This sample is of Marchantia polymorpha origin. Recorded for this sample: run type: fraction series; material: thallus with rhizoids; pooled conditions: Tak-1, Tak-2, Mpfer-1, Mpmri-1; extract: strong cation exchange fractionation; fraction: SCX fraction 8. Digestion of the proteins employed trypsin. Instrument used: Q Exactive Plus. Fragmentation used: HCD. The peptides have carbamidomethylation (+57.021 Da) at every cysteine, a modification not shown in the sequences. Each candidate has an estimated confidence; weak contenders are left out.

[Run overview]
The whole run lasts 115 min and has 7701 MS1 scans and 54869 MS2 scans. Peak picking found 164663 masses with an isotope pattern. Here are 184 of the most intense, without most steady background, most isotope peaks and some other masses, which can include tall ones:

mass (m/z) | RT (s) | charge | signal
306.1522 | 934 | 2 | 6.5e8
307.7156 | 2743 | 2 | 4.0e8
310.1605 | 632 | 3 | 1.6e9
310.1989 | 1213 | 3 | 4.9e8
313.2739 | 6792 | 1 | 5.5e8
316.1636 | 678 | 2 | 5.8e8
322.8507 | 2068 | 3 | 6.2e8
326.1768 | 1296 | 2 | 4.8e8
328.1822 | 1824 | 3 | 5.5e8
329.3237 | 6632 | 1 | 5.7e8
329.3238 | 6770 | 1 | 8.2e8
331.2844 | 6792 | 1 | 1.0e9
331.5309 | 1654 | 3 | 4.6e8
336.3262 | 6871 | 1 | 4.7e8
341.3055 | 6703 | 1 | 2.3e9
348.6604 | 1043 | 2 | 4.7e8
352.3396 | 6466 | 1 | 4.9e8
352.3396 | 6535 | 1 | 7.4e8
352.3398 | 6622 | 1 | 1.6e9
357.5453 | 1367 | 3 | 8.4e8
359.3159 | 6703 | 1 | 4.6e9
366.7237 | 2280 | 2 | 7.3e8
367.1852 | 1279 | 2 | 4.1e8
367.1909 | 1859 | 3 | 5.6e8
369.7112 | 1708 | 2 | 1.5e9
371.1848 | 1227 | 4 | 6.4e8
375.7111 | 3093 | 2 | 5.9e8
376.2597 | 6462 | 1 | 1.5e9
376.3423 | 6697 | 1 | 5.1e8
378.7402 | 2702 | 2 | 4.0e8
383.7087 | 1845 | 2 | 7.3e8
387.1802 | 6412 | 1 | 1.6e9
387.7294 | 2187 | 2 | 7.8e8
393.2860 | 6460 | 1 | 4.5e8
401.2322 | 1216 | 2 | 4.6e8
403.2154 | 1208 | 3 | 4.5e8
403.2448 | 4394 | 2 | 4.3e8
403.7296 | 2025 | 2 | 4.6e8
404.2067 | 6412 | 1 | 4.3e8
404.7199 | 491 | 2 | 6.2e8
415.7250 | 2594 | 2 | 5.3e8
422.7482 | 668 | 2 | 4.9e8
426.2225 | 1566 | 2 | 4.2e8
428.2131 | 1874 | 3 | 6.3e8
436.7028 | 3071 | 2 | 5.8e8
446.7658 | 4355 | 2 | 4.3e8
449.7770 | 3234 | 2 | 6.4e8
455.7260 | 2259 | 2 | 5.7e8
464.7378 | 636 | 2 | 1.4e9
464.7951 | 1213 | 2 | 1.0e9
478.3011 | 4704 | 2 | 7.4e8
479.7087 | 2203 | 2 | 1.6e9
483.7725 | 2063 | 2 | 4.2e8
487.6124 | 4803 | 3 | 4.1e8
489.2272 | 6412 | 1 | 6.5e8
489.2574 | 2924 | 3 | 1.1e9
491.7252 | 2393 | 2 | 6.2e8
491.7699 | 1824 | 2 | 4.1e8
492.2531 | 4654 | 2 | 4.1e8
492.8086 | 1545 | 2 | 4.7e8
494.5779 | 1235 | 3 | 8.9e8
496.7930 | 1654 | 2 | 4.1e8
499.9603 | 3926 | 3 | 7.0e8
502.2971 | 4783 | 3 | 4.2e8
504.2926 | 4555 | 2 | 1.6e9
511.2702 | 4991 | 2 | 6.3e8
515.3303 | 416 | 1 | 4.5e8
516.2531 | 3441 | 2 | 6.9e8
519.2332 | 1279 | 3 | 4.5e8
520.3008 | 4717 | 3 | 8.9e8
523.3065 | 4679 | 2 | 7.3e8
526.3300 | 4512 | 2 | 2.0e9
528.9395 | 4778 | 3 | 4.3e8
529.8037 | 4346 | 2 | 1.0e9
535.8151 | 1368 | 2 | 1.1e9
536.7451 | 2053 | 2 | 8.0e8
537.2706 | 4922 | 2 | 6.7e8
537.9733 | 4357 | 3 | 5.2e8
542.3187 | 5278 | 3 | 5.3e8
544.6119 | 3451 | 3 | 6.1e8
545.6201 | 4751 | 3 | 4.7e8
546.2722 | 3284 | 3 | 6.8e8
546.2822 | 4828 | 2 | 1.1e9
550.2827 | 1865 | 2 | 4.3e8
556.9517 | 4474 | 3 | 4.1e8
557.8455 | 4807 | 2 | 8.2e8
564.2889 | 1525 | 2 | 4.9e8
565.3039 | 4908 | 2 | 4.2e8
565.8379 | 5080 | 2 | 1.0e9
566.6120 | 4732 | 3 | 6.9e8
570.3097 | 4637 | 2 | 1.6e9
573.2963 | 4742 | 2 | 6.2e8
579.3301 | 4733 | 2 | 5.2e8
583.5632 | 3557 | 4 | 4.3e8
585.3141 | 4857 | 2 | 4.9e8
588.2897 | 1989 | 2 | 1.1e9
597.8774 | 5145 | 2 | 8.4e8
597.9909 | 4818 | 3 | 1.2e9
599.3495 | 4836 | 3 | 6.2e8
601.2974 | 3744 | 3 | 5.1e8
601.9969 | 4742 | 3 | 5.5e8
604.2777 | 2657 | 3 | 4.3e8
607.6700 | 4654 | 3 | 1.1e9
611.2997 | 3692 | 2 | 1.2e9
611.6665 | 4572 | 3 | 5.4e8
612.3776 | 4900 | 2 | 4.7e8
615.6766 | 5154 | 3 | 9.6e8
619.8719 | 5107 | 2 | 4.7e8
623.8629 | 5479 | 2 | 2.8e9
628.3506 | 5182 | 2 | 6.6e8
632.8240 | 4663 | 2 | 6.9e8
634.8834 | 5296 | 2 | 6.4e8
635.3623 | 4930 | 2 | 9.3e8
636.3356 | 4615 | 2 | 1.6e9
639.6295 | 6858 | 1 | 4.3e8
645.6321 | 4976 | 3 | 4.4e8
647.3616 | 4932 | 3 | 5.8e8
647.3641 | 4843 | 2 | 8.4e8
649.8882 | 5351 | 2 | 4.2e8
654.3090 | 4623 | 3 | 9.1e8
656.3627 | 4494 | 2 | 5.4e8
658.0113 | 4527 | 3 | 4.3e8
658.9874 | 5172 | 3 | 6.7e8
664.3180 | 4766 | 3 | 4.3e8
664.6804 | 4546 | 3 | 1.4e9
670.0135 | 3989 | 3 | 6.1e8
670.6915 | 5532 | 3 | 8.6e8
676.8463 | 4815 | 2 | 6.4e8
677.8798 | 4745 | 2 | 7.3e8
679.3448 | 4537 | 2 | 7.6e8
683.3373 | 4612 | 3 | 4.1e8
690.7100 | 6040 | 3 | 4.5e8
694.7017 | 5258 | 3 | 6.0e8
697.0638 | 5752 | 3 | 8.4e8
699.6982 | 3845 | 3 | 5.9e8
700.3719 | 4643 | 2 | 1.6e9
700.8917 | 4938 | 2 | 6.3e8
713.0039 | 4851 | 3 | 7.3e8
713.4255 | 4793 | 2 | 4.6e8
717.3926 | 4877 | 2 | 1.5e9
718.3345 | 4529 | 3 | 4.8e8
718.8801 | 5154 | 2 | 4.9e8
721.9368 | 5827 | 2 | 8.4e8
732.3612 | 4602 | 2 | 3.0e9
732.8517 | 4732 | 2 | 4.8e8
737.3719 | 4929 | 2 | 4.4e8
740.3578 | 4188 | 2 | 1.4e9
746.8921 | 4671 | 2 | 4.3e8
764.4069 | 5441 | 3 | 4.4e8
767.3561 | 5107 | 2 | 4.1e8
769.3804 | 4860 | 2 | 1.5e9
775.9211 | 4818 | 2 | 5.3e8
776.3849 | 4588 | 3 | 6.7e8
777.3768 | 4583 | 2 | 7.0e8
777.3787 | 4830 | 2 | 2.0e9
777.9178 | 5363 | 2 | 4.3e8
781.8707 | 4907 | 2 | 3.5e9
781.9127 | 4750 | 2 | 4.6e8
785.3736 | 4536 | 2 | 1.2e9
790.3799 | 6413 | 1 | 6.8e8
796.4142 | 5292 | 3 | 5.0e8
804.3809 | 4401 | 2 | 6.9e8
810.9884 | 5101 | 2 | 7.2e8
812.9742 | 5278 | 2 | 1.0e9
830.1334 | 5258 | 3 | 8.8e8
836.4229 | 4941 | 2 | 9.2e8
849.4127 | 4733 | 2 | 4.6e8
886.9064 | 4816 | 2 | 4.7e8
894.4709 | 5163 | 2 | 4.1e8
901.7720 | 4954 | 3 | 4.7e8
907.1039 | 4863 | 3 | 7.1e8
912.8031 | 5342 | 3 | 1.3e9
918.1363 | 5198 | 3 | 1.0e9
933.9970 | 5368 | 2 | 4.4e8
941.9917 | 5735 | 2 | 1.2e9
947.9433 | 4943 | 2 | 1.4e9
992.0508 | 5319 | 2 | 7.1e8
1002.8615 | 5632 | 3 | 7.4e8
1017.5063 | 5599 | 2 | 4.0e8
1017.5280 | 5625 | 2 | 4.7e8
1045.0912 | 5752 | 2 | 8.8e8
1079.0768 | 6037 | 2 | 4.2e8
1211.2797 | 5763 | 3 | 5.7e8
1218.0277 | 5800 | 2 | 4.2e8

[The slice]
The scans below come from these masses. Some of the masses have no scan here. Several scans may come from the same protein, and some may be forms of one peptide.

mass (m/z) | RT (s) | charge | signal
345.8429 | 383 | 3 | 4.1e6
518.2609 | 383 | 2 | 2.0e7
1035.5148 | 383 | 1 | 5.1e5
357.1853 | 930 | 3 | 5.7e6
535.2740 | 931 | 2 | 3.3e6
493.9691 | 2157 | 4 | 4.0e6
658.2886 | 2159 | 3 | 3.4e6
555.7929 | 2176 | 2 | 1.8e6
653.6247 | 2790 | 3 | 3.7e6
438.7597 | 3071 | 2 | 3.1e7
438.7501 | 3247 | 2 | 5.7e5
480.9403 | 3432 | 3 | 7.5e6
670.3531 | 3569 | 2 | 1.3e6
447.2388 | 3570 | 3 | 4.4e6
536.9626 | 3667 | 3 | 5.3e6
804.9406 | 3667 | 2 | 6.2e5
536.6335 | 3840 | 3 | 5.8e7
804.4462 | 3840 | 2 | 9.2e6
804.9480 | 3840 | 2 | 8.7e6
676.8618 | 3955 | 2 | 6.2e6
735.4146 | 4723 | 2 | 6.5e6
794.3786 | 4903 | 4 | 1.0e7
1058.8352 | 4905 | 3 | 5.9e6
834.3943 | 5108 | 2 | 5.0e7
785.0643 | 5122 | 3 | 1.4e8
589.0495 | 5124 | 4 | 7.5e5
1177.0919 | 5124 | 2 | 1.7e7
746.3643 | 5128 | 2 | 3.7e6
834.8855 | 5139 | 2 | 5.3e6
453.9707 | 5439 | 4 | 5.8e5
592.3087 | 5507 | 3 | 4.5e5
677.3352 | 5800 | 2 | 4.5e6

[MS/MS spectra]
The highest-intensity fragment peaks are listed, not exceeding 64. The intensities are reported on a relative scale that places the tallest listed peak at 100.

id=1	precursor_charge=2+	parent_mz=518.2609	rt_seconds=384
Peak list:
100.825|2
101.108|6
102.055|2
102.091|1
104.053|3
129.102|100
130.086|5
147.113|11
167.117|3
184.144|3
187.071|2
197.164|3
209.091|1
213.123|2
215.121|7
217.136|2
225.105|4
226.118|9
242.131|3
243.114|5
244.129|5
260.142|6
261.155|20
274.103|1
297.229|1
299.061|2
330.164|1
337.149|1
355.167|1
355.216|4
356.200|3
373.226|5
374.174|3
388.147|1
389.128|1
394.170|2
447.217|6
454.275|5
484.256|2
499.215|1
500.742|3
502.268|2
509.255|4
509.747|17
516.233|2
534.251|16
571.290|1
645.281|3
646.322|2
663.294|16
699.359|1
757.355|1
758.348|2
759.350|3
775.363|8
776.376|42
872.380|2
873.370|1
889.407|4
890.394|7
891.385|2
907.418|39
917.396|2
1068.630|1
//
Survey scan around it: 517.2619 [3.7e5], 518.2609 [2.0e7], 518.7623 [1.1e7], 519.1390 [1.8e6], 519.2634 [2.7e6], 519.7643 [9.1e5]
Candidate: KMLESGENK 99%
Source protein: Aspartate aminotransferase (Mp_1g17920, A0AAF6ARD4)
Fragment ions: 129.10 (y1-H2O+), 776.38 (y7+), 907.42 (y8+), 261.16 (y2+), 509.75 (p-NH3++), 534.25 (y5+), 663.29 (y6+), 147.11 (y1+), 775.36 (b7+), 890.39 (y8-NH3+), 260.14 (b2+), 101.11 (a1+), 447.22 (y4+), 130.09 (y1-NH3+), 373.23 (b3+), 243.11 (b2-NH3+), 244.13 (y2-NH3+), 889.41 (b8+), 509.26 (p-H2O++), 355.22 (b3-H2O+), 242.13 (b2-H2O+), 759.35 (y7-NH3+), 645.28 (y6-H2O+), 374.17 (int(MLE)), 104.05 (Imm-M), 356.20 (b3-NH3+), 872.38 (b8-NH3+), 102.06 (Imm-E), 187.07 (int(GE)), 646.32 (b6+), 502.27 (b4+), 484.26 (b4-H2O+), 571.29 (b5-H2O+), 388.15 (int(SGEN)), 274.10 (int(ESG)), 330.16 (int(LES)), 757.36 (b7-H2O+)

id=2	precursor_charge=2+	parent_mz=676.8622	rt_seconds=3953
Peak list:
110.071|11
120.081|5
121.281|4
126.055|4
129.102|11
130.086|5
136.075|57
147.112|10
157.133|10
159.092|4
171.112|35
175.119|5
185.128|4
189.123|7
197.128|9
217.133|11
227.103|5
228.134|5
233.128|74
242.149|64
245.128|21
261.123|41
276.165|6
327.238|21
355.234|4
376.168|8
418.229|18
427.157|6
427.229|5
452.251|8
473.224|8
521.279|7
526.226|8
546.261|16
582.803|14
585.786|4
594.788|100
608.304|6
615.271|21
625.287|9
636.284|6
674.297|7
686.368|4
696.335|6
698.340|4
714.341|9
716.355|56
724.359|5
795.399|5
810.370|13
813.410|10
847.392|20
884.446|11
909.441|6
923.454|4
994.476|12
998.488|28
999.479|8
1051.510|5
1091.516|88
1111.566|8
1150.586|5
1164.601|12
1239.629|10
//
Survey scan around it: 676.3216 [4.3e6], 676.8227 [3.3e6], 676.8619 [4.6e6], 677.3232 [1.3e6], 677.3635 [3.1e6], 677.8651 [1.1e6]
Candidate: IGAINAVVHSSDVA 99%
Source protein: Aspartate aminotransferase (Mp_1g17920, A0AAF6ARD4)
Fragment ions: 242.15 (b3+), 171.11 (b2+), 998.49 (y10+), 327.24 (a4+), 615.27 (y6+), 582.80 (b12++), 1164.60 (b12+), 884.45 (y9+), 110.07 (Imm-H), 1239.63 (y13+), 813.41 (y8+), 714.34 (y7+), 452.25 (b5-NH3+), 1111.57 (y11+), 189.12 (y2+), 427.16 (int(HSSD)), 696.34 (y7-H2O+), 795.40 (y8-H2O+), 355.23 (b4+)

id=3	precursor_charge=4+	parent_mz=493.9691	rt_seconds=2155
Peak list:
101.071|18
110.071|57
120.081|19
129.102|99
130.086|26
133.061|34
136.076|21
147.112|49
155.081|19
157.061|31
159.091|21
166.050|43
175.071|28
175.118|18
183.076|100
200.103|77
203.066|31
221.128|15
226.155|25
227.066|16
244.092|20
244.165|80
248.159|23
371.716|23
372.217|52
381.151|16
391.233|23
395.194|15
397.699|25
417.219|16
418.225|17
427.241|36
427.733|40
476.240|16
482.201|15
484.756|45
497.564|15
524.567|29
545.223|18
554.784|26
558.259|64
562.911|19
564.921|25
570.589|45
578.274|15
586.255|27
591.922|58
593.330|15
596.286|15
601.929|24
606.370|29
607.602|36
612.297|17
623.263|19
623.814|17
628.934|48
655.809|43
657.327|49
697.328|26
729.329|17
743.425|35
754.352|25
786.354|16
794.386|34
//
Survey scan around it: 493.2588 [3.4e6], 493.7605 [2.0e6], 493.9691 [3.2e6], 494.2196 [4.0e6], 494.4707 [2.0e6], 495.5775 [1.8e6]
Candidate: AQSDNM[+15.9949]SDKWHVYM[+15.9949]TK 99%
Source protein: Aspartate aminotransferase (Mp_1g17920, A0AAF6ARD4)
Fragment ions: 183.08 (b2-NH3+), 129.10 (y1-H2O+), 200.10 (b2+), 558.26 (y4+), 591.92 (y14+++), 110.07 (Imm-H), 657.33 (y5+), 147.11 (y1+), 655.81 (y10++), 794.39 (y6+), 524.57 (y12+++), 554.78 (y8++), 130.09 (y1-NH3+), 697.33 (y11-CH4SO++), 397.70 (y6++), 754.35 (y12-CH4SO++), 248.16 (y2+), 159.09 (Imm-W), 136.08 (Imm-Y), 562.91 (y13+++), 101.07 (Imm-Q), 729.33 (y11++), 623.81 (y10-CH4SO++), 612.30 (y9++), 786.35 (y12++), 593.33 (y5-CH4SO+), 395.19 (y3+)

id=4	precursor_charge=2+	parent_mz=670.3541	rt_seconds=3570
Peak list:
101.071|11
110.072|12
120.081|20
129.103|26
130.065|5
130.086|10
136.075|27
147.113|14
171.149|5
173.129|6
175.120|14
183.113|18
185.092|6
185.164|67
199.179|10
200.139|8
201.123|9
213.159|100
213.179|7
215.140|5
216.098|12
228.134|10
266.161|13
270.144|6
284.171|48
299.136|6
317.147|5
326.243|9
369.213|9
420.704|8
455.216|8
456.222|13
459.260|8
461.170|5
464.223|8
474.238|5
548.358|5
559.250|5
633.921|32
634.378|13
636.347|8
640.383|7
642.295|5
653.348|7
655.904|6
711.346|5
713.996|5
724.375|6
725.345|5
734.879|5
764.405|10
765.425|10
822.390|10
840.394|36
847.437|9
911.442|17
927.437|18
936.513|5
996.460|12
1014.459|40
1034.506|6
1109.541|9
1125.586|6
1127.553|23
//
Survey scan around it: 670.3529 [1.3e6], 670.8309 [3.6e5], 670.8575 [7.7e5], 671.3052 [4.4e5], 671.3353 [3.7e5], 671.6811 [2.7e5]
Candidate: VLISSPTWGN[+0.9840]HK 99%
Source protein: Aspartate aminotransferase (Mp_1g17920, A0AAF6ARD4)
Fragment ions: 213.16 (b2+), 185.16 (a2+), 284.17 (y2+), 1014.46 (y9+), 840.39 (y7+), 129.10 (y1-H2O+), 1127.55 (y10+), 927.44 (y8+), 183.11 (int(IS-H2O)), 147.11 (y1+), 266.16 (y2-H2O+), 456.22 (y4+), 996.46 (y9-H2O+), 110.07 (Imm-H), 822.39 (y7-H2O+), 130.09 (y1-NH3+), 1109.54 (y10-H2O+), 326.24 (b3+), 201.12 (int(IS)), 455.22 (y8-H2O++), 464.22 (y8++), 420.70 (y7++), 185.09 (int(SP)), 173.13 (int(IS-CO)), 642.30 (y5+), 725.35 (y6-H2O+)

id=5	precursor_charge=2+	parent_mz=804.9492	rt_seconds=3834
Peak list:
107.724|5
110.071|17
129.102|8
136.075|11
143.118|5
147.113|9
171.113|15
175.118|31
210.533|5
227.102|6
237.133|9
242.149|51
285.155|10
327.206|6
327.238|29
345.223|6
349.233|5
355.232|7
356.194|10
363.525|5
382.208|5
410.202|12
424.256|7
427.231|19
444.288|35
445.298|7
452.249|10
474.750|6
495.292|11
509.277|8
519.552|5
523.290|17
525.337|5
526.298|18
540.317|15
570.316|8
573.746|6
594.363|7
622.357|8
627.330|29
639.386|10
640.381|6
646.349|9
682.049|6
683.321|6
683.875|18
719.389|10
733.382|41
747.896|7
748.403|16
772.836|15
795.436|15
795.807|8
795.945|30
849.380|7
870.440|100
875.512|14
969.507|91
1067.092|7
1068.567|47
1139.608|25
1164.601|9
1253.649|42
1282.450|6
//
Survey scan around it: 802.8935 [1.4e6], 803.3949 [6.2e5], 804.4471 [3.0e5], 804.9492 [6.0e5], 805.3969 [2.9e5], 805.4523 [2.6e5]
Candidate: IGAINAVVHSSDVAVR selected as M+1 99%
Source protein: Aspartate aminotransferase (Mp_1g17920, A0AAF6ARD4)
Fragment ions: 870.44 (y8+), 969.51 (y9+), 242.15 (b3+), 1068.57 (y10+), 1253.65 (y12+), 733.38 (y7+), 444.29 (y4+), 175.12 (y1+), 795.95 (p-NH3++), 327.24 (a4+), 627.33 (y12++), 1139.61 (y11+), 683.88 (y13++), 523.29 (b6-NH3+), 110.07 (Imm-H), 748.40 (y15++ iso1), 171.11 (b2+), 795.44 (p-H2O++), 540.32 (b6+), 875.51 (b9+), 639.39 (b7+), 356.19 (int(GAIN)), 452.25 (b5-NH3+), 719.39 (y14++), 285.16 (int(NAV)), 1164.60 (b12+), 237.13 (int(VH)), 646.35 (y6+), 622.36 (b7-NH3+), 570.32 (y11++), 355.23 (b4+), 747.90 (y15++), 345.22 (y3+), 143.12 (a2+)

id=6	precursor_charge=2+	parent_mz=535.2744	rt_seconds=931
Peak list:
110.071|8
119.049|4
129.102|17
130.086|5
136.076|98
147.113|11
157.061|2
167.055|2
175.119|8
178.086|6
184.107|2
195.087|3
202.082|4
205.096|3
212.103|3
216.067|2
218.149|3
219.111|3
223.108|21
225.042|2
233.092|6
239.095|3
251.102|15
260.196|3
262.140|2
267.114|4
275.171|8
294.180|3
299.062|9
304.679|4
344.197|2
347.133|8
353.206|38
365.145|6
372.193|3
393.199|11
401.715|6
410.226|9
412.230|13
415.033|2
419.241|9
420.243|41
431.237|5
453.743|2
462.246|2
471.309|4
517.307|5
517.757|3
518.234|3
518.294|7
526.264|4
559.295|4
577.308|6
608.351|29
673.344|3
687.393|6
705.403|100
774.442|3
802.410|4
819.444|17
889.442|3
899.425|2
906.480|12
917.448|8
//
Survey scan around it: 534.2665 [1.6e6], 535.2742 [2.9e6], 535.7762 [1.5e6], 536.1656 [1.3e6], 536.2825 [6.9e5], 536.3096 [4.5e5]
Candidate: YSNPPVHGAK 99%
Source protein: Aspartate aminotransferase (Mp_1g17920, A0AAF6ARD4)
Fragment ions: 705.40 (y7+), 136.08 (Imm-Y), 353.21 (y7++), 608.35 (y6+), 223.11 (a2+), 819.44 (y8+), 129.10 (y1-H2O+), 251.10 (b2+), 412.23 (y4+), 906.48 (y9+), 147.11 (y1+), 410.23 (y8++), 347.13 (b3-H2O+), 275.17 (y3+), 110.07 (Imm-H), 233.09 (b2-H2O+), 401.72 (y8-NH3++), 365.15 (b3+), 130.09 (y1-NH3+), 431.24 (int(PPVH)), 526.26 (p-H2O++), 202.08 (int(SN)), 559.30 (int(PPVHGA)), 304.68 (y6++), 218.15 (y2+), 294.18 (int(PPV)), 195.09 (int(HG)), 212.10 (int(NP)), 184.11 (int(NP-CO)), 453.74 (y9++), 462.25 (int(PVHGA))

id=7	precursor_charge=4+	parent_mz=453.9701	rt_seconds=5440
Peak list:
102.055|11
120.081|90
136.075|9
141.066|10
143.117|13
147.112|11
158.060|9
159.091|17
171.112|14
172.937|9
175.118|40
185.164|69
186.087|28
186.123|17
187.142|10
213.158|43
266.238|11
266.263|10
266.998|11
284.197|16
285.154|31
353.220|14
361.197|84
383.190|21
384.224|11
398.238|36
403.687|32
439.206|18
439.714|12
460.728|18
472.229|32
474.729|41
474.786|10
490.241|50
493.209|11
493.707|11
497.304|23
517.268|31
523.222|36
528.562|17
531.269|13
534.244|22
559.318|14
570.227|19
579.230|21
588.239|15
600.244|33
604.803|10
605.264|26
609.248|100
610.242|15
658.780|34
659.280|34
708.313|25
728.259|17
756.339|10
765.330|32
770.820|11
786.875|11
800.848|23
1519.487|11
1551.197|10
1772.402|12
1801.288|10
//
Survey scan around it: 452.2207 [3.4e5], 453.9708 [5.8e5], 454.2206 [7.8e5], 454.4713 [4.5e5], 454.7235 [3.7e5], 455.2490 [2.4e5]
Candidate: IVANVVGDAALFDEWR plus a calcium ion in place of two protons (+37.947 Da), site not determined 90%
Source protein: Aspartate aminotransferase (Mp_1g17920, A0AAF6ARD4)
Fragment ions: 609.25 (y10++), 120.08 (Imm-F), 361.20 (y2+), 185.16 (a2+), 490.24 (y3+), 213.16 (b2+), 175.12 (y1+), 398.24 (b4+), 659.28 (y11++ iso1), 658.78 (y11++), 600.24 (y10-H2O++), 765.33 (y13++), 472.23 (y3-H2O+), 285.15 (int(VAN)), 186.09 (int(AN)), 605.26 (y4+), 708.31 (y12++), 497.30 (b5+), 800.85 (y14++), 159.09 (Imm-W), 284.20 (b3+), 588.24 (y4-NH3+), 171.11 (int(VA)), 143.12 (int(VA-CO)), 384.22 (int(VANV)), 102.06 (Imm-E), 756.34 (y13-H2O++)

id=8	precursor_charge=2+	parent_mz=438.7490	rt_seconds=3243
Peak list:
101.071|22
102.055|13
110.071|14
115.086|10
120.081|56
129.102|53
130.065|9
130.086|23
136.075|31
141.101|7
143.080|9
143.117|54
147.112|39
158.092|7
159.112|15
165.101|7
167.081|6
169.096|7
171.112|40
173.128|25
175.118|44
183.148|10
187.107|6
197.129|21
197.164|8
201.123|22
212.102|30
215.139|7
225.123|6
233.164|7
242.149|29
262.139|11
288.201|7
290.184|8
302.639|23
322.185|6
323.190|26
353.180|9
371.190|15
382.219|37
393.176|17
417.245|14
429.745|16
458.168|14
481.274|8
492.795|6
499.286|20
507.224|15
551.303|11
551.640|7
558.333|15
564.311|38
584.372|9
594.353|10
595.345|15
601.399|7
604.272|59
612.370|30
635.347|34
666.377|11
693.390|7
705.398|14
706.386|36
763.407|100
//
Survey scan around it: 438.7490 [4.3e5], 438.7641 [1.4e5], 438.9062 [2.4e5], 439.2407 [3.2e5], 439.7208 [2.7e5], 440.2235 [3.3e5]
Candidate: LGAAFIQ[+0.9840]R 98%
Source protein: Aspartate aminotransferase (Mp_1g17920, A0AAF6ARD4)
Fragment ions: 763.41 (y7+), 120.08 (Imm-F), 143.12 (a2+), 175.12 (y1+), 171.11 (b2+), 564.31 (y4+), 706.39 (y6+), 635.35 (y5+), 242.15 (b3+), 429.75 (p-H2O++), 417.25 (y3+), 158.09 (y1-NH3+)

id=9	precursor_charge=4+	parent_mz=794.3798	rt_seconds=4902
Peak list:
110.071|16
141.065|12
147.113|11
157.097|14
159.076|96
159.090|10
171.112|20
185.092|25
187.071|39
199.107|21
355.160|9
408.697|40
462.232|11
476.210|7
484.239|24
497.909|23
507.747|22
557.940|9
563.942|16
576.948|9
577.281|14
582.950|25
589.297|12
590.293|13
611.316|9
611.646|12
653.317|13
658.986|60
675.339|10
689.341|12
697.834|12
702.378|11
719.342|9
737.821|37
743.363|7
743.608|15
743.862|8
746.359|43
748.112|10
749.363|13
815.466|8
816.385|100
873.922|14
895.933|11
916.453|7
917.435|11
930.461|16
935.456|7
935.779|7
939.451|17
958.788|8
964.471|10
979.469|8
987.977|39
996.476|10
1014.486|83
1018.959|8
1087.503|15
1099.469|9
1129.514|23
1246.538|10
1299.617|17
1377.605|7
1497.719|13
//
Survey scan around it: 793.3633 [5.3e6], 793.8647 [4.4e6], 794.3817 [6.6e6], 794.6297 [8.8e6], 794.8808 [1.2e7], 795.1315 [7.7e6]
Candidate: DAPSGSFILLHGCAHNPTGIDPTPEQWEK 99%
Source protein: Aspartate aminotransferase (Mp_1g17920, A0AAF6ARD4)
Fragment ions: 816.39 (y6+), 159.08 (a2+), 1014.49 (y8+), 408.70 (y6++), 187.07 (b2+), 185.09 (int(PS)), 484.24 (int(PTGID)), 1129.51 (y9+), 507.75 (y8++), 199.11 (int(PT)), 171.11 (int(GI)), 1299.62 (y11+), 110.07 (Imm-H), 157.10 (int(PS-CO)), 1497.72 (y13+), 590.29 (y4+), 749.36 (y13++), 589.30 (b12-H2O++), 147.11 (y1+), 462.23 (y3+), 917.44 (y7+), 964.47 (y26+++), 996.48 (y8-H2O+), 159.09 (Imm-W), 355.16 (int(PEQ)), 1018.96 (y18++), 916.45 (y24+++), 476.21 (int(PSGSF)), 935.46 (y25+++)

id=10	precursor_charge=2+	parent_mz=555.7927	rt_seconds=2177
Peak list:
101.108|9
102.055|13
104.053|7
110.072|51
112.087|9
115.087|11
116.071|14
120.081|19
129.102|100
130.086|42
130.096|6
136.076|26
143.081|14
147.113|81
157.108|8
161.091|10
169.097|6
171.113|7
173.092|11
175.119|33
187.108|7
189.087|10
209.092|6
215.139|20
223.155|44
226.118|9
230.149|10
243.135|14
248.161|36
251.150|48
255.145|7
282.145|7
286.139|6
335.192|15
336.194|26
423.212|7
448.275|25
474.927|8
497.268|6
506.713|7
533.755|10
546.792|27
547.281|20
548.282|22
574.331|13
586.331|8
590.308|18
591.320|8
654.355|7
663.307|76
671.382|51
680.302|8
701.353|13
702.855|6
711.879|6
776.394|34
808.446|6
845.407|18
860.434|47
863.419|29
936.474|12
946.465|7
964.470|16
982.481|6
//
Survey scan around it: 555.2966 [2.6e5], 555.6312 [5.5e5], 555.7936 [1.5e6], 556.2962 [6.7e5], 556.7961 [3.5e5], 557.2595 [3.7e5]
Candidate: RLYDDLSTK 99%
Source protein: Aspartate aminotransferase (Mp_1g17920, A0AAF6ARD4)
Fragment ions: 129.10 (y1-H2O+), 147.11 (y1+), 663.31 (b5+), 130.09 (y1-NH3+), 248.16 (y2+), 776.39 (b6+), 863.42 (b7+), 546.79 (p-H2O++), 136.08 (Imm-Y), 448.28 (y4+), 548.28 (b4+), 547.28 (p-NH3++), 845.41 (b7-H2O+), 964.47 (b8+), 335.19 (y3+), 936.47 (y8-H2O+), 230.15 (y2-H2O+), 112.09 (Imm-R-NH3), 101.11 (Imm-K), 423.21 (b7-H2O++), 946.47 (b8-H2O+)

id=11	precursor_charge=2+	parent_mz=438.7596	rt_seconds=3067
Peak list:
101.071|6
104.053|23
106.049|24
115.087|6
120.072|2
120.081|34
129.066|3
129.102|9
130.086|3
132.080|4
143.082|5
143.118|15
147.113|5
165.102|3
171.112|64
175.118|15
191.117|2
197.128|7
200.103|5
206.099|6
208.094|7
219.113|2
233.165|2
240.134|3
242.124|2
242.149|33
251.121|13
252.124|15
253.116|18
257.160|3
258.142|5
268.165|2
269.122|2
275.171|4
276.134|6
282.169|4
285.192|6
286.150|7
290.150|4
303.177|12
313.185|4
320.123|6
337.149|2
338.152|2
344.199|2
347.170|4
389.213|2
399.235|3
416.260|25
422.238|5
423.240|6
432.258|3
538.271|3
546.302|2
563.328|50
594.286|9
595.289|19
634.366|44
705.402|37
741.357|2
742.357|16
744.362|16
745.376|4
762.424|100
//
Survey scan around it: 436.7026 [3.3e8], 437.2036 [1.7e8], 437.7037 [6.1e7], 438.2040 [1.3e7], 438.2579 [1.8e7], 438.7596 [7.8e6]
Candidate: LGAAFIQR selected as M+1 99%
Source protein: Aspartate aminotransferase (Mp_1g17920, A0AAF6ARD4)
Fragment ions: 762.42 (y7+), 171.11 (b2+), 563.33 (y4+), 634.37 (y5+), 705.40 (y6+), 120.08 (Imm-F), 242.15 (b3+), 416.26 (y3+), 175.12 (y1+), 143.12 (a2+), 303.18 (y2+), 286.15 (y2-NH3+), 285.19 (a4+), 115.09 (int(AA-CO)), 101.07 (Imm-Q), 200.10 (int(GAA)), 143.08 (int(AA)), 282.17 (y4++), 347.17 (int(GAAF)), 290.15 (int(AAF)), 313.19 (b4+), 399.24 (y3-NH3+), 129.07 (int(GA)), 191.12 (int(AF-CO)), 546.30 (y4-NH3+), 219.11 (int(AF))

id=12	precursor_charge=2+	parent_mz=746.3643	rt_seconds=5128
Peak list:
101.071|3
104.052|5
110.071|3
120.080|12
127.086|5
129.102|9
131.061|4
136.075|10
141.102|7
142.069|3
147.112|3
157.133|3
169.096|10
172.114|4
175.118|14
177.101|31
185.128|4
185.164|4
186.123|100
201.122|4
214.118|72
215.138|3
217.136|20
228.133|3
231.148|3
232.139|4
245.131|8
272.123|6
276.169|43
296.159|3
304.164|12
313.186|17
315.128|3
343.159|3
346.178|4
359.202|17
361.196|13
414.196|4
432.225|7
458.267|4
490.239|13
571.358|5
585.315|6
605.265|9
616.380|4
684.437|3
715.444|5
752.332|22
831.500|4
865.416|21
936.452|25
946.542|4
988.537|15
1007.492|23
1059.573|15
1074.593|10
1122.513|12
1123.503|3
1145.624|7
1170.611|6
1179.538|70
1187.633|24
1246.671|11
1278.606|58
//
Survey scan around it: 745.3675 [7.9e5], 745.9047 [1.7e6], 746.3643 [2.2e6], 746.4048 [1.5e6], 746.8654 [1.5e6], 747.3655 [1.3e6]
Against scan 7, the neutral mass is about 321.14 Da lighter. The peaks in common include scan 7's y1+, y2+, y3+ and y4+.
Candidate: NVVGDAALFDEWR 99%
Source protein: Aspartate aminotransferase (Mp_1g17920, A0AAF6ARD4)
Fragment ions: 186.12 (a2+), 214.12 (b2+), 1179.54 (y10+), 1278.61 (y11+), 936.45 (y7+), 1007.49 (y8+), 752.33 (y5+), 865.42 (y6+), 313.19 (b3+), 175.12 (y1+), 361.20 (y2+), 490.24 (y3+), 120.08 (Imm-F), 1122.51 (y9+), 605.27 (y4+), 272.12 (int(VGD)), 185.13 (int(AL)), 315.13 (int(GDAA)), 343.16 (int(VGDA)), 157.13 (int(AL-CO)), 296.16 (b3-NH3+)

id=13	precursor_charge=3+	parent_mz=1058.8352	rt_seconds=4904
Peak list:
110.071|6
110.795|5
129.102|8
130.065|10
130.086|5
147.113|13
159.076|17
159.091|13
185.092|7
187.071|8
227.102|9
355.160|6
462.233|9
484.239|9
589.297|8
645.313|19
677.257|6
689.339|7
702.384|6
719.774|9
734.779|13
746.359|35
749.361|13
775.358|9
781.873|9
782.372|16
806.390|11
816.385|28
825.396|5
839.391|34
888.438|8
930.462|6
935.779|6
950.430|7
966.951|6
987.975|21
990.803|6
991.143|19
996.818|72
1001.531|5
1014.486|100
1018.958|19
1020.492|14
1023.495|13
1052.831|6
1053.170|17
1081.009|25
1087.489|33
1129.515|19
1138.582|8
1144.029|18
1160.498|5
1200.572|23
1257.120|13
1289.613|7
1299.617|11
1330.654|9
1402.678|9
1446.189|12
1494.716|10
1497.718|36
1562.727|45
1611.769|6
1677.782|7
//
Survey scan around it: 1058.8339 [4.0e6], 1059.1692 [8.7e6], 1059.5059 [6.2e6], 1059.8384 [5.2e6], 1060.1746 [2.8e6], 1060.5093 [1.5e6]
Same neutral mass as scan 9, in a different charge state and at about the same time. The peaks in common include scan 9's y3+, y6+, y8+, y9+, y11+, y13+, y13++ and y18++.
Candidate: DAPSGSFILLHGCAHNPTGIDPTPEQWEK 99%
Source protein: Aspartate aminotransferase (Mp_1g17920, A0AAF6ARD4)
Fragment ions: 1014.49 (y8+), 996.82 (y27+++), 1497.72 (y13+), 839.39 (b16++), 1087.49 (y19++), 816.39 (y6+), 1081.01 (b21++), 1200.57 (y21++), 1129.52 (y9+), 1018.96 (y18++), 1144.03 (y20++), 159.08 (a2+), 1053.17 (p-NH3+++), 782.37 (b15++), 1020.49 (y28+++), 1023.50 (b20++), 147.11 (y1+), 1257.12 (y22++), 159.09 (Imm-W), 749.36 (y13++), 1446.19 (y26++), 806.39 (y14++), 1299.62 (y11+), 1494.72 (y27++), 462.23 (y3+), 484.24 (int(PTGID)), 227.10 (int(PE)), 1402.68 (y25++), 1330.65 (y23++), 775.36 (b8+), 888.44 (b9+), 589.30 (b12-H2O++), 129.10 (y1-H2O+), 1138.58 (b11+), 187.07 (b2+), 1677.78 (b16+), 185.09 (int(PS)), 110.07 (Imm-H), 1052.83 (p-H2O+++), 355.16 (int(PEQ)), 966.95 (b19++), 1611.77 (y14+), 1001.53 (b10+), 130.09 (y1-NH3+)

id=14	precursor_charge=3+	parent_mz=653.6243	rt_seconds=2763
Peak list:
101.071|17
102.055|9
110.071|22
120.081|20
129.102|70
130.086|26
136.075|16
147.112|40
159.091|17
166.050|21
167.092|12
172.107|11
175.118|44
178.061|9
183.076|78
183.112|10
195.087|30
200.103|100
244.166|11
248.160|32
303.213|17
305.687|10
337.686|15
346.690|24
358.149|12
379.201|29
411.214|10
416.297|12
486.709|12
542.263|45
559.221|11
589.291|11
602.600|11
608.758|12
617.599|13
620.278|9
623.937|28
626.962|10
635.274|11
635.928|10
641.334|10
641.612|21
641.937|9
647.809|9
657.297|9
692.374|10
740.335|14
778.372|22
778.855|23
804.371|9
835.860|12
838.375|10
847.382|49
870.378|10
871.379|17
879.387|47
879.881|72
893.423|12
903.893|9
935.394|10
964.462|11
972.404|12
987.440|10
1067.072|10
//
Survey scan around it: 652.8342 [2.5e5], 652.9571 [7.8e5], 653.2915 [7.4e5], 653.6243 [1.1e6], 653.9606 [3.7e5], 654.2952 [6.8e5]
Candidate: AQSDNM[+15.9949]SDKWHVYMTK selected as M+2 90%; or AQSDN[+0.9840]M[+15.9949]SDKWHVYMTK selected as M+1 5%
A deamidated peptide is hard to tell from a heavier isotope of the unmodified one.
Source protein: Aspartate aminotransferase (Mp_1g17920, A0AAF6ARD4)
Fragment ions (best match): 200.10 (b2+), 183.08 (b2-NH3+), 879.88 (y14++ iso1), 129.10 (y1-H2O+), 847.38 (y14-CH4SO++), 879.39 (y14++), 542.26 (y4+), 147.11 (y1+), 248.16 (y2+), 379.20 (y3+), 130.09 (y1-NH3+), 110.07 (Imm-H), 159.09 (Imm-W), 101.07 (Imm-Q), 136.08 (Imm-Y), 835.86 (y13++), 172.11 (a2+), 964.46 (y7+), 870.38 (y14-H2O++), 641.33 (y5+), 647.81 (y10++)

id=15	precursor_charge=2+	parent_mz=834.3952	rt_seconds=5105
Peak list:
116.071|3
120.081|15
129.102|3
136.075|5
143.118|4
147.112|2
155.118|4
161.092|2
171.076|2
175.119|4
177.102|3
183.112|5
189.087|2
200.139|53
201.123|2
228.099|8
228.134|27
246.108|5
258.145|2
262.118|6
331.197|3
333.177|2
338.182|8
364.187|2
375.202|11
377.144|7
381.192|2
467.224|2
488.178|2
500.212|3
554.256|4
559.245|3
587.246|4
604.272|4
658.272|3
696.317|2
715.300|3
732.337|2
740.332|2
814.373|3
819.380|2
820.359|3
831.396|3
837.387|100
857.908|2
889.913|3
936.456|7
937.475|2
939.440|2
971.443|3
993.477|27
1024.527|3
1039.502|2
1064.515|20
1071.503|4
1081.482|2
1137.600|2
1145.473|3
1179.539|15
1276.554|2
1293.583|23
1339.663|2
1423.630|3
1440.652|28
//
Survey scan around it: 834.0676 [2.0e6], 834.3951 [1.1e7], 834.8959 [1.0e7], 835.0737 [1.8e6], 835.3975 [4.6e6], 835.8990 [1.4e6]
Candidate: NIFNDAGVPWSEYR 99%
Source protein: Aspartate aminotransferase (Mp_1g17920, A0AAF6ARD4)
Fragment ions: 837.39 (y6+), 200.14 (a2+), 1440.65 (y12+), 228.13 (b2+), 993.48 (y8+), 1293.58 (y11+), 1064.52 (y9+), 120.08 (Imm-F), 1179.54 (y10+), 375.20 (b3+), 338.18 (y2+), 377.14 (int(FND)), 936.46 (y7+), 262.12 (int(FN)), 136.08 (Imm-Y), 587.25 (b5-NH3+), 554.26 (y4+), 175.12 (y1+), 604.27 (b5+), 1423.63 (y12-NH3+), 715.30 (b7-NH3+), 814.37 (b8-NH3+), 831.40 (b8+), 820.36 (y6-NH3+), 500.21 (int(PWSE)), 740.33 (y5+), 1276.55 (y11-NH3+), 467.22 (y3+), 819.38 (y6-H2O+)

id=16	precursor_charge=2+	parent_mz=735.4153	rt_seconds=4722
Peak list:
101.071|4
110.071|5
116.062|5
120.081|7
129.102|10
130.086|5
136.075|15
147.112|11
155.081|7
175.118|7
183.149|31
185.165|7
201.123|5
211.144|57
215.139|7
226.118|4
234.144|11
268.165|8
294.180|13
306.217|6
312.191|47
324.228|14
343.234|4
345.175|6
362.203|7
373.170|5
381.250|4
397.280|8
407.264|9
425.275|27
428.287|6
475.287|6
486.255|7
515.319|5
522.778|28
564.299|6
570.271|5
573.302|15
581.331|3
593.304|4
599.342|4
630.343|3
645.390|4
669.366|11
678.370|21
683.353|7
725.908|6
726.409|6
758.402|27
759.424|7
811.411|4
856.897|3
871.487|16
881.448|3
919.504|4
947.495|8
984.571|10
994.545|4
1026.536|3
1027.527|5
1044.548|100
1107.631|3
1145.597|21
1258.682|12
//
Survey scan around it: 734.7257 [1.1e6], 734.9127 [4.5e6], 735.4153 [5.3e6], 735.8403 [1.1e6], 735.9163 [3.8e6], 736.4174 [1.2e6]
Candidate: ATAELLLGADSPAIK 99%
Source protein: Aspartate aminotransferase (Mp_1g17920, A0AAF6ARD4)
Fragment ions: 758.40 (y8+), 871.49 (y9+), 147.11 (y1+), 129.10 (y1-H2O+), 984.57 (y10+), 155.08 (b2-H2O+), 486.26 (b5+), 726.41 (p-H2O++), 428.29 (y4+), 345.18 (a4+), 515.32 (y5+), 130.09 (y1-NH3+), 373.17 (b4+), 599.34 (b6+), 226.12 (b3-H2O+), 581.33 (b6-H2O+), 630.34 (y6+)
Another precursor seems to contribute: IPLTPGMNGLIQSK, 2+, precursor 734.91. Ions: 211.14 (b2+), 234.14 (y2+), 324.23 (b3+), 362.20 (y3+), 425.28 (b4+), 475.29 (y4+), 645.39 (y6+), 881.45 (b9+), 947.50 (y9+), 1044.55 (y10+), 1145.60 (y11+), 1258.68 (y12+)

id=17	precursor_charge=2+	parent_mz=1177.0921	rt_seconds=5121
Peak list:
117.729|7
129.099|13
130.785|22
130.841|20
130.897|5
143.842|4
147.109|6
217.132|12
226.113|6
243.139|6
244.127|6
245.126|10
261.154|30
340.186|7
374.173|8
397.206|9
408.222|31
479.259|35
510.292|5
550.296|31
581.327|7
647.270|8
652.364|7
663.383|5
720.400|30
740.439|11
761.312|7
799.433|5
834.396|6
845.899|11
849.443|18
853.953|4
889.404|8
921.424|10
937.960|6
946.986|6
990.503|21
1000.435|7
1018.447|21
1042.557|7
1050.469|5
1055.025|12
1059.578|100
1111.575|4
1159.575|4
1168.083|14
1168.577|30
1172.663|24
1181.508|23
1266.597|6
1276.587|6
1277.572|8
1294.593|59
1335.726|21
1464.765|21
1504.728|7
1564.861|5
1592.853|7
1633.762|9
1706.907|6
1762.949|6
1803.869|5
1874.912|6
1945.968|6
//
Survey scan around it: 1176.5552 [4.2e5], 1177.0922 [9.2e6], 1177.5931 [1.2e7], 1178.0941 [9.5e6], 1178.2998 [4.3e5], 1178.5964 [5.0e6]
Candidate: MLESGENKEYLPIEGLAAFNK 99%
Source protein: Aspartate aminotransferase (Mp_1g17920, A0AAF6ARD4)
Fragment ions: 1059.58 (y10+), 1294.59 (b11+), 479.26 (y4+), 408.22 (y3+), 550.30 (y5+), 261.15 (y2+), 1168.58 (p-NH3++), 720.40 (y7+), 1172.66 (y11+), 1181.51 (b10+), 990.50 (y18++), 1335.73 (y12+), 1018.45 (b9+), 1464.77 (y13+), 849.44 (y8+), 1168.08 (p-H2O++), 1055.03 (y19++), 845.90 (b15++), 397.21 (int(PIEG)), 1633.76 (b14+), 889.40 (b8+), 647.27 (b6+), 1277.57 (b11-NH3+), 374.17 (b3+), 581.33 (int(PIEGLA)), 1504.73 (b13+), 1592.85 (y14+), 1000.44 (b9-H2O+), 761.31 (b7+), 1042.56 (y10-NH3+), 340.19 (int(PIE)), 1706.91 (y15+), 244.13 (y2-NH3+), 937.96 (b17++), 1276.59 (b11-H2O+), 946.99 (y17++), 1874.91 (b17+), 1266.60 (a11+), 663.38 (y6+), 510.29 (int(PIEGL)), 1803.87 (b16+), 853.95 (y15++), 1111.58 (y20++)

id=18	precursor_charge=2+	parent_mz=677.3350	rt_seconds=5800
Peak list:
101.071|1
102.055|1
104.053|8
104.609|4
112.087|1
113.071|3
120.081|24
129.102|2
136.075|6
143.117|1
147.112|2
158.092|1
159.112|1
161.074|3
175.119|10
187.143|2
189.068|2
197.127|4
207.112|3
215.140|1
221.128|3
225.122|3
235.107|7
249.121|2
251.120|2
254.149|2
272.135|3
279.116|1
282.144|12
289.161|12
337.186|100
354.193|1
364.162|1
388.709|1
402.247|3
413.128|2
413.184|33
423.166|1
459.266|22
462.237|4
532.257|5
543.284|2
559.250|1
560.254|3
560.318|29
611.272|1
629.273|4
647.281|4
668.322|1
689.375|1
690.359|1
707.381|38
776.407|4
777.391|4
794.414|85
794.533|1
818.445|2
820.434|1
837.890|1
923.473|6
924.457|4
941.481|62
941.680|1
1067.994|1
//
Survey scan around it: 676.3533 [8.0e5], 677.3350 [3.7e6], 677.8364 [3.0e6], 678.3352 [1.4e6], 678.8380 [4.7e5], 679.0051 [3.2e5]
Candidate: [-17.0265]-QIGMFSFTGLNR 99%
Source protein: Aspartate aminotransferase (Mp_1g17920, A0AAF6ARD4)
Fragment ions: 794.41 (y7+), 941.48 (y8+), 707.38 (y6+), 413.18 (b4+), 560.32 (y5+), 120.08 (Imm-F), 459.27 (y4+), 282.14 (b3+), 289.16 (y2+), 175.12 (y1+), 104.05 (Imm-M), 235.11 (int(FS)), 923.47 (y8-H2O+), 532.26 (a5+), 629.27 (b6-H2O+), 647.28 (b6+), 777.39 (y7-NH3+), 462.24 (y8-H2O++), 776.41 (y7-H2O+), 924.46 (y8-NH3+), 197.13 (a2+), 560.25 (b5+), 402.25 (y3+), 207.11 (b2-H2O+), 272.14 (y2-NH3+), 225.12 (b2+), 221.13 (int(FT-CO)), 161.07 (int(GM-CO)), 254.15 (a3+), 251.12 (int(MF-CO)), 189.07 (int(GM)), 249.12 (int(FT)), 543.28 (y5-NH3+), 388.71 (y7-H2O++), 690.36 (y6-NH3+), 423.17 (int(GMFS)), 279.12 (int(MF)), 689.38 (y6-H2O+), 112.09 (Imm-R-NH3), 158.09 (y1-NH3+), 101.07 (Imm-Q), 668.32 (p-H2O++), 354.19 (y6++)

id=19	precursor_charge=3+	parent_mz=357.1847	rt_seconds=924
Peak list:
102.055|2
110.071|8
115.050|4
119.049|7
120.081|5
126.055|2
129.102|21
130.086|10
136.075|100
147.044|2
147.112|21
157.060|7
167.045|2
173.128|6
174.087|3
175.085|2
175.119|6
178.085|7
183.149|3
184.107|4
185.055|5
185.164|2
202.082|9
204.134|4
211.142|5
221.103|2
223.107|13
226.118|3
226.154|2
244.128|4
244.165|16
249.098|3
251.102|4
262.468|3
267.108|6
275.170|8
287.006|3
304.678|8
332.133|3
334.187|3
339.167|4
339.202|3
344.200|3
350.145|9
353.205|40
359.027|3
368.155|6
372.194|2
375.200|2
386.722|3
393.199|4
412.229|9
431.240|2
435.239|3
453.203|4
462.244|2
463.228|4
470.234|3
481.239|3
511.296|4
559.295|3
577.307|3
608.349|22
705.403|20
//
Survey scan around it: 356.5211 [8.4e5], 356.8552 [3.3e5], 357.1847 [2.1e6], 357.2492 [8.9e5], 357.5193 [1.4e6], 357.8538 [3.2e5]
Same neutral mass as scan 6, at another charge and at about the same time. Recurring here: that scan's b2+, y1+, y3+, y4+, y6+, y6++, y7+ and y7++.
Candidate: YSNPPVHGAK 99%
Source protein: Aspartate aminotransferase (Mp_1g17920, A0AAF6ARD4)
Fragment ions: 136.08 (Imm-Y), 353.21 (y7++), 608.35 (y6+), 129.10 (y1-H2O+), 147.11 (y1+), 705.40 (y7+), 223.11 (a2+), 130.09 (y1-NH3+), 202.08 (int(SN)), 412.23 (y4+), 275.17 (y3+), 110.07 (Imm-H), 304.68 (y6++), 251.10 (b2+), 511.30 (y5+), 559.30 (int(PPVHGA)), 174.09 (int(SN-CO)), 334.19 (int(PVH)), 462.24 (int(PVHGA)), 431.24 (int(PPVH))

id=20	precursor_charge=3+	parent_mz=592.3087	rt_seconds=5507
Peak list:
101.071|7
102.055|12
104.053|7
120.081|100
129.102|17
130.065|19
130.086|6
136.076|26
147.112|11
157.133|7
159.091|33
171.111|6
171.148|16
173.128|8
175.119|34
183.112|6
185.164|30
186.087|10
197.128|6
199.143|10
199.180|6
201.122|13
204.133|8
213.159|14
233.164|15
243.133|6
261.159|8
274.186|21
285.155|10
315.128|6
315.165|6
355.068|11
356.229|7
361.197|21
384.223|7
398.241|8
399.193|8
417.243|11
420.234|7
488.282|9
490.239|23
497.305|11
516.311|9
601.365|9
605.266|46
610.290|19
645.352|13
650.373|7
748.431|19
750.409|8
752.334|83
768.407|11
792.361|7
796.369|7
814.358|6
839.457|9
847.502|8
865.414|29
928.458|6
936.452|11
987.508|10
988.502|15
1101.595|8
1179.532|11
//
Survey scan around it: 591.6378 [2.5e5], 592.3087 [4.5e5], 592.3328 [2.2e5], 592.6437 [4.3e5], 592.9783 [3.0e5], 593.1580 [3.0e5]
Compared with scan 7, the neutral mass is about 37.95 Da lighter. Shared peaks include that scan's b2+, b4+, b5+, y1+, y2+, y3+ and y4+.
Candidate: IVANVVGDAALFDEWR 99%
Source protein: Aspartate aminotransferase (Mp_1g17920, A0AAF6ARD4)
Fragment ions: 120.08 (Imm-F), 752.33 (y5+), 605.27 (y4+), 175.12 (y1+), 159.09 (Imm-W), 185.16 (a2+), 865.41 (y6+), 490.24 (y3+), 361.20 (y2+), 171.15 (int(VV-CO)), 233.16 (int(LF-CO)), 213.16 (b2+), 102.06 (Imm-E), 497.31 (b5+), 936.45 (y7+), 1179.53 (y10+), 186.09 (int(AN)), 199.14 (int(VV)), 285.16 (int(VAN)), 839.46 (b9+), 398.24 (b4+), 261.16 (int(LF)), 750.41 (b8-H2O+), 384.22 (int(VANV)), 171.11 (int(VA)), 315.13 (int(GDAA))

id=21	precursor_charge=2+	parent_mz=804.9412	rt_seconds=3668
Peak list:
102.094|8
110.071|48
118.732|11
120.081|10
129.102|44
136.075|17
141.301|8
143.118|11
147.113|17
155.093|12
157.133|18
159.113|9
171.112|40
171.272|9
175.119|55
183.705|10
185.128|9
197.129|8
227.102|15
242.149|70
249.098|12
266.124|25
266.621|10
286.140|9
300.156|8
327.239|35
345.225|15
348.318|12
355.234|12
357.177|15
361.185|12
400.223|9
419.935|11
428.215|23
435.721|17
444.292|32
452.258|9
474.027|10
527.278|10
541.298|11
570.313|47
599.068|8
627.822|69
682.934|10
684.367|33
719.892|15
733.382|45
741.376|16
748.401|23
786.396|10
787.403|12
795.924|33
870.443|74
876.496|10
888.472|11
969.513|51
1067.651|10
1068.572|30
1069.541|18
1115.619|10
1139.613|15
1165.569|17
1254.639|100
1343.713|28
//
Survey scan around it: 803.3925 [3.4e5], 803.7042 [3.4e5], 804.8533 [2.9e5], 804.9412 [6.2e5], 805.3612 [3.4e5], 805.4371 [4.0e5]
Relative to scan 2, this peptide measures about 256.16 Da heavier. Recurring here: scan 2's b2+, b3+ and b4+. Shifted by that mass: that scan's y10+ to 1254.64 (y12+ here).
Candidate: IGAIN[+0.9840]AVVHSSDVAVR 99%
Source protein: Aspartate aminotransferase (Mp_1g17920, A0AAF6ARD4)
Fragment ions: 1254.64 (y12+), 870.44 (y8+), 242.15 (b3+), 627.82 (y12++), 175.12 (y1+), 969.51 (y9+), 110.07 (Imm-H), 570.31 (y11++), 733.38 (y7+), 171.11 (b2+), 327.24 (a4+), 795.92 (p-H2O++), 684.37 (y13++), 444.29 (y4+), 1068.57 (y10+), 748.40 (y15++), 157.13 (int(AI-CO)), 435.72 (y8++), 1165.57 (b12+), 345.23 (y3+), 357.18 (int(GAIN[+0.9840])), 719.89 (y14++), 1139.61 (y11+), 355.23 (b4+), 541.30 (b6+), 143.12 (a2+), 876.50 (b9+), 286.14 (int(N[+0.9840]AV)), 185.13 (int(AI)), 452.26 (b5-H2O+), 300.16 (int(AIN[+0.9840]))

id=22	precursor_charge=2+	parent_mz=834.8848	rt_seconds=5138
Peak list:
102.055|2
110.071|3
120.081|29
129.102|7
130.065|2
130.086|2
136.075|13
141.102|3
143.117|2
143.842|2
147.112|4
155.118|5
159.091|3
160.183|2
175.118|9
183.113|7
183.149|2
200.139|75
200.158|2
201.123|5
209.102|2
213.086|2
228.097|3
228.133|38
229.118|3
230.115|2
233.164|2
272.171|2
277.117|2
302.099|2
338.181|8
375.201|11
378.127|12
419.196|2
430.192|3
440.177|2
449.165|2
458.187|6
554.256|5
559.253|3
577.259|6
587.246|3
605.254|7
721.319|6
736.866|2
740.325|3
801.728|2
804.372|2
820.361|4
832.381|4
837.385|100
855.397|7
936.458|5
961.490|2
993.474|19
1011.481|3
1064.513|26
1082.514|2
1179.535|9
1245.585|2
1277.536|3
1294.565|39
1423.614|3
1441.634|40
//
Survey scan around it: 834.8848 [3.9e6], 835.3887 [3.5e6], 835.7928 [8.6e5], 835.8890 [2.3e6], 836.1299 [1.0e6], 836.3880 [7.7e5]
Against scan 15, this peptide measures about 0.98 Da heavier. The peaks in common include that scan's y1+, y2+, y4+, y6+, y7+, y8+, y9+ and y10+. Shifted by that mass: that scan's b5+ to 605.25, b8+ to 832.38, y11+ to 1294.57, y12+ to 1441.63.
Candidate: NIFN[+0.9840]DAGVPWSEYR 99%
Source protein: Aspartate aminotransferase (Mp_1g17920, A0AAF6ARD4)
Fragment ions: 837.39 (y6+), 200.14 (a2+), 1441.63 (y12+), 1294.57 (y11+), 228.13 (b2+), 120.08 (Imm-F), 1064.51 (y9+), 993.47 (y8+), 136.08 (Imm-Y), 378.13 (int(FN[+0.9840]D)), 375.20 (b3+), 1179.54 (y10+), 175.12 (y1+), 338.18 (y2+), 605.25 (b5+), 577.26 (a5+), 721.32 (y12++), 554.26 (y4+), 936.46 (y7+), 820.36 (y6-NH3+), 832.38 (b8+), 587.25 (b5-H2O+), 1423.61 (y12-H2O+), 159.09 (Imm-W), 1277.54 (y11-NH3+), 302.10 (int(N[+0.9840]DA)), 102.06 (Imm-E), 449.17 (int(FN[+0.9840]DA))

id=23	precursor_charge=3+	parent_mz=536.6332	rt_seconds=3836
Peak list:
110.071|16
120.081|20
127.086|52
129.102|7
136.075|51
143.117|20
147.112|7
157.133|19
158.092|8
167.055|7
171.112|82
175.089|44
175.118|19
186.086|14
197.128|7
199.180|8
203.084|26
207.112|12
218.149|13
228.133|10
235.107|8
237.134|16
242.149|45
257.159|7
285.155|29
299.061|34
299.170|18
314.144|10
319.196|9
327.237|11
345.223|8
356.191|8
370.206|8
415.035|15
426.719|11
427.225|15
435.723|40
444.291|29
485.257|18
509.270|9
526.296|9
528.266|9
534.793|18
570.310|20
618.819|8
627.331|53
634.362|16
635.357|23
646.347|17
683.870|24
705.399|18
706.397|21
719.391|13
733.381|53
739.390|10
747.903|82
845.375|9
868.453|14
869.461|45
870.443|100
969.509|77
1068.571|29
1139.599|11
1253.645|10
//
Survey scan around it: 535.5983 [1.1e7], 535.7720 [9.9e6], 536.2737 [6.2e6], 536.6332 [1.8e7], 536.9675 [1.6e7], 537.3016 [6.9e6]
Compared with scan 21, this peptide measures about 0.99 Da lighter. Recurring here: that scan's y3+, y4+, y7+, y8+, y8++, y9+, y10+ and y11++. Moved by the same mass, divided by the ion's charge: scan 21's y12+ to 1253.65, y12++ to 627.33, y13++ to 683.87, y14++ to 719.39, y15++ to 747.90.
Candidate: IGAINAVVHSSDVAVR 99%
Source protein: Aspartate aminotransferase (Mp_1g17920, A0AAF6ARD4)
Fragment ions: 870.44 (y8+), 747.90 (y15++), 171.11 (b2+), 969.51 (y9+), 733.38 (y7+), 627.33 (y12++), 242.15 (b3+), 435.72 (y8++), 285.16 (int(NAV)), 1068.57 (y10+), 444.29 (y4+), 683.87 (y13++), 570.31 (y11++), 143.12 (a2+), 175.12 (y1+), 485.26 (y9++), 299.17 (int(AIN)), 534.79 (y10++), 646.35 (y6+), 237.13 (int(VH)), 110.07 (Imm-H), 186.09 (int(NA)), 719.39 (y14++), 426.72 (y8-H2O++), 739.39 (y15-NH3++), 228.13 (int(IN)), 1253.65 (y12+), 370.21 (int(AINA)), 158.09 (y1-NH3+), 345.22 (y3+), 356.19 (int(GAIN)), 618.82 (y12-NH3++), 257.16 (y2-NH3+)

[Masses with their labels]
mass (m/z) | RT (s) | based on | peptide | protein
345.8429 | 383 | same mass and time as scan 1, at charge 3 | KMLESGENK | Aspartate aminotransferase (A0AAF6ARD4)
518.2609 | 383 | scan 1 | KMLESGENK | Aspartate aminotransferase (A0AAF6ARD4)
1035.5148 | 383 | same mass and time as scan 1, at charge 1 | KMLESGENK | Aspartate aminotransferase (A0AAF6ARD4)
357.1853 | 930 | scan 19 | YSNPPVHGAK | Aspartate aminotransferase (A0AAF6ARD4)
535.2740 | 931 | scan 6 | YSNPPVHGAK | Aspartate aminotransferase (A0AAF6ARD4)
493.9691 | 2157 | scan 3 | AQSDNM[+15.9949]SDKWHVYM[+15.9949]TK | Aspartate aminotransferase (A0AAF6ARD4)
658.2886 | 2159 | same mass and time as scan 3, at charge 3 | AQSDNM[+15.9949]SDKWHVYM[+15.9949]TK | Aspartate aminotransferase (A0AAF6ARD4)
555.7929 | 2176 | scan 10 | RLYDDLSTK | Aspartate aminotransferase (A0AAF6ARD4)
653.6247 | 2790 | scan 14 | AQSDNM[+15.9949]SDKWHVYMTK selected as M+2 | Aspartate aminotransferase (A0AAF6ARD4)
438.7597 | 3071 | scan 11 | LGAAFIQR selected as M+1 | Aspartate aminotransferase (A0AAF6ARD4)
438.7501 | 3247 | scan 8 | LGAAFIQ[+0.9840]R | Aspartate aminotransferase (A0AAF6ARD4)
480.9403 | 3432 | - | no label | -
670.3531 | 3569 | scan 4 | VLISSPTWGN[+0.9840]HK | Aspartate aminotransferase (A0AAF6ARD4)
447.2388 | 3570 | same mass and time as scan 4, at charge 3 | VLISSPTWGN[+0.9840]HK | Aspartate aminotransferase (A0AAF6ARD4)
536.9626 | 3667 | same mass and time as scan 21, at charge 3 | IGAIN[+0.9840]AVVHSSDVAVR | Aspartate aminotransferase (A0AAF6ARD4)
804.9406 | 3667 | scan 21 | IGAIN[+0.9840]AVVHSSDVAVR | Aspartate aminotransferase (A0AAF6ARD4)
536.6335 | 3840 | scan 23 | IGAINAVVHSSDVAVR | Aspartate aminotransferase (A0AAF6ARD4)
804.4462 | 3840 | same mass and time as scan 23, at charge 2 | IGAINAVVHSSDVAVR | Aspartate aminotransferase (A0AAF6ARD4)
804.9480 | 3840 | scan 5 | IGAINAVVHSSDVAVR selected as M+1 | Aspartate aminotransferase (A0AAF6ARD4)
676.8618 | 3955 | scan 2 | IGAINAVVHSSDVA | Aspartate aminotransferase (A0AAF6ARD4)
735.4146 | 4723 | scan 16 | ATAELLLGADSPAIK | Aspartate aminotransferase (A0AAF6ARD4)
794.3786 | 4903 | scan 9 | DAPSGSFILLHGCAHNPTGIDPTPEQWEK | Aspartate aminotransferase (A0AAF6ARD4)
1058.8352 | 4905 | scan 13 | DAPSGSFILLHGCAHNPTGIDPTPEQWEK | Aspartate aminotransferase (A0AAF6ARD4)
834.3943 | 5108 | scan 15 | NIFNDAGVPWSEYR | Aspartate aminotransferase (A0AAF6ARD4)
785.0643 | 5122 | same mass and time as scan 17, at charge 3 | MLESGENKEYLPIEGLAAFNK | Aspartate aminotransferase (A0AAF6ARD4)
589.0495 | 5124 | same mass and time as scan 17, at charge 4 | MLESGENKEYLPIEGLAAFNK | Aspartate aminotransferase (A0AAF6ARD4)
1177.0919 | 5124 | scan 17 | MLESGENKEYLPIEGLAAFNK | Aspartate aminotransferase (A0AAF6ARD4)
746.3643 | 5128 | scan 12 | NVVGDAALFDEWR | Aspartate aminotransferase (A0AAF6ARD4)
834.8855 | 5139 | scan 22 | NIFN[+0.9840]DAGVPWSEYR | Aspartate aminotransferase (A0AAF6ARD4)
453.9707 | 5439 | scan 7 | IVANVVGDAALFDEWR, carrying a calcium ion in place of two protons (+37.947 Da) at an undetermined site | Aspartate aminotransferase (A0AAF6ARD4)
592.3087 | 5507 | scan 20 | IVANVVGDAALFDEWR | Aspartate aminotransferase (A0AAF6ARD4)
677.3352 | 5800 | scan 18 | [-17.0265]-QIGMFSFTGLNR | Aspartate aminotransferase (A0AAF6ARD4)

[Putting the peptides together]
- Scans 1, 2, 3, 4, 5, 6, 7, 8, 9, 10, 11, 12, 13, 14, 15, 16, 17, 18, 19, 20, 21, 22 and 23: 15 peptides of Aspartate aminotransferase (Mp_1g17920, A0AAF6ARD4). These scans cover residues 156-192, 210-217, 224-249, 269-297, 357-372, 385-410, 426-434 and 447-474 of its 503 residues.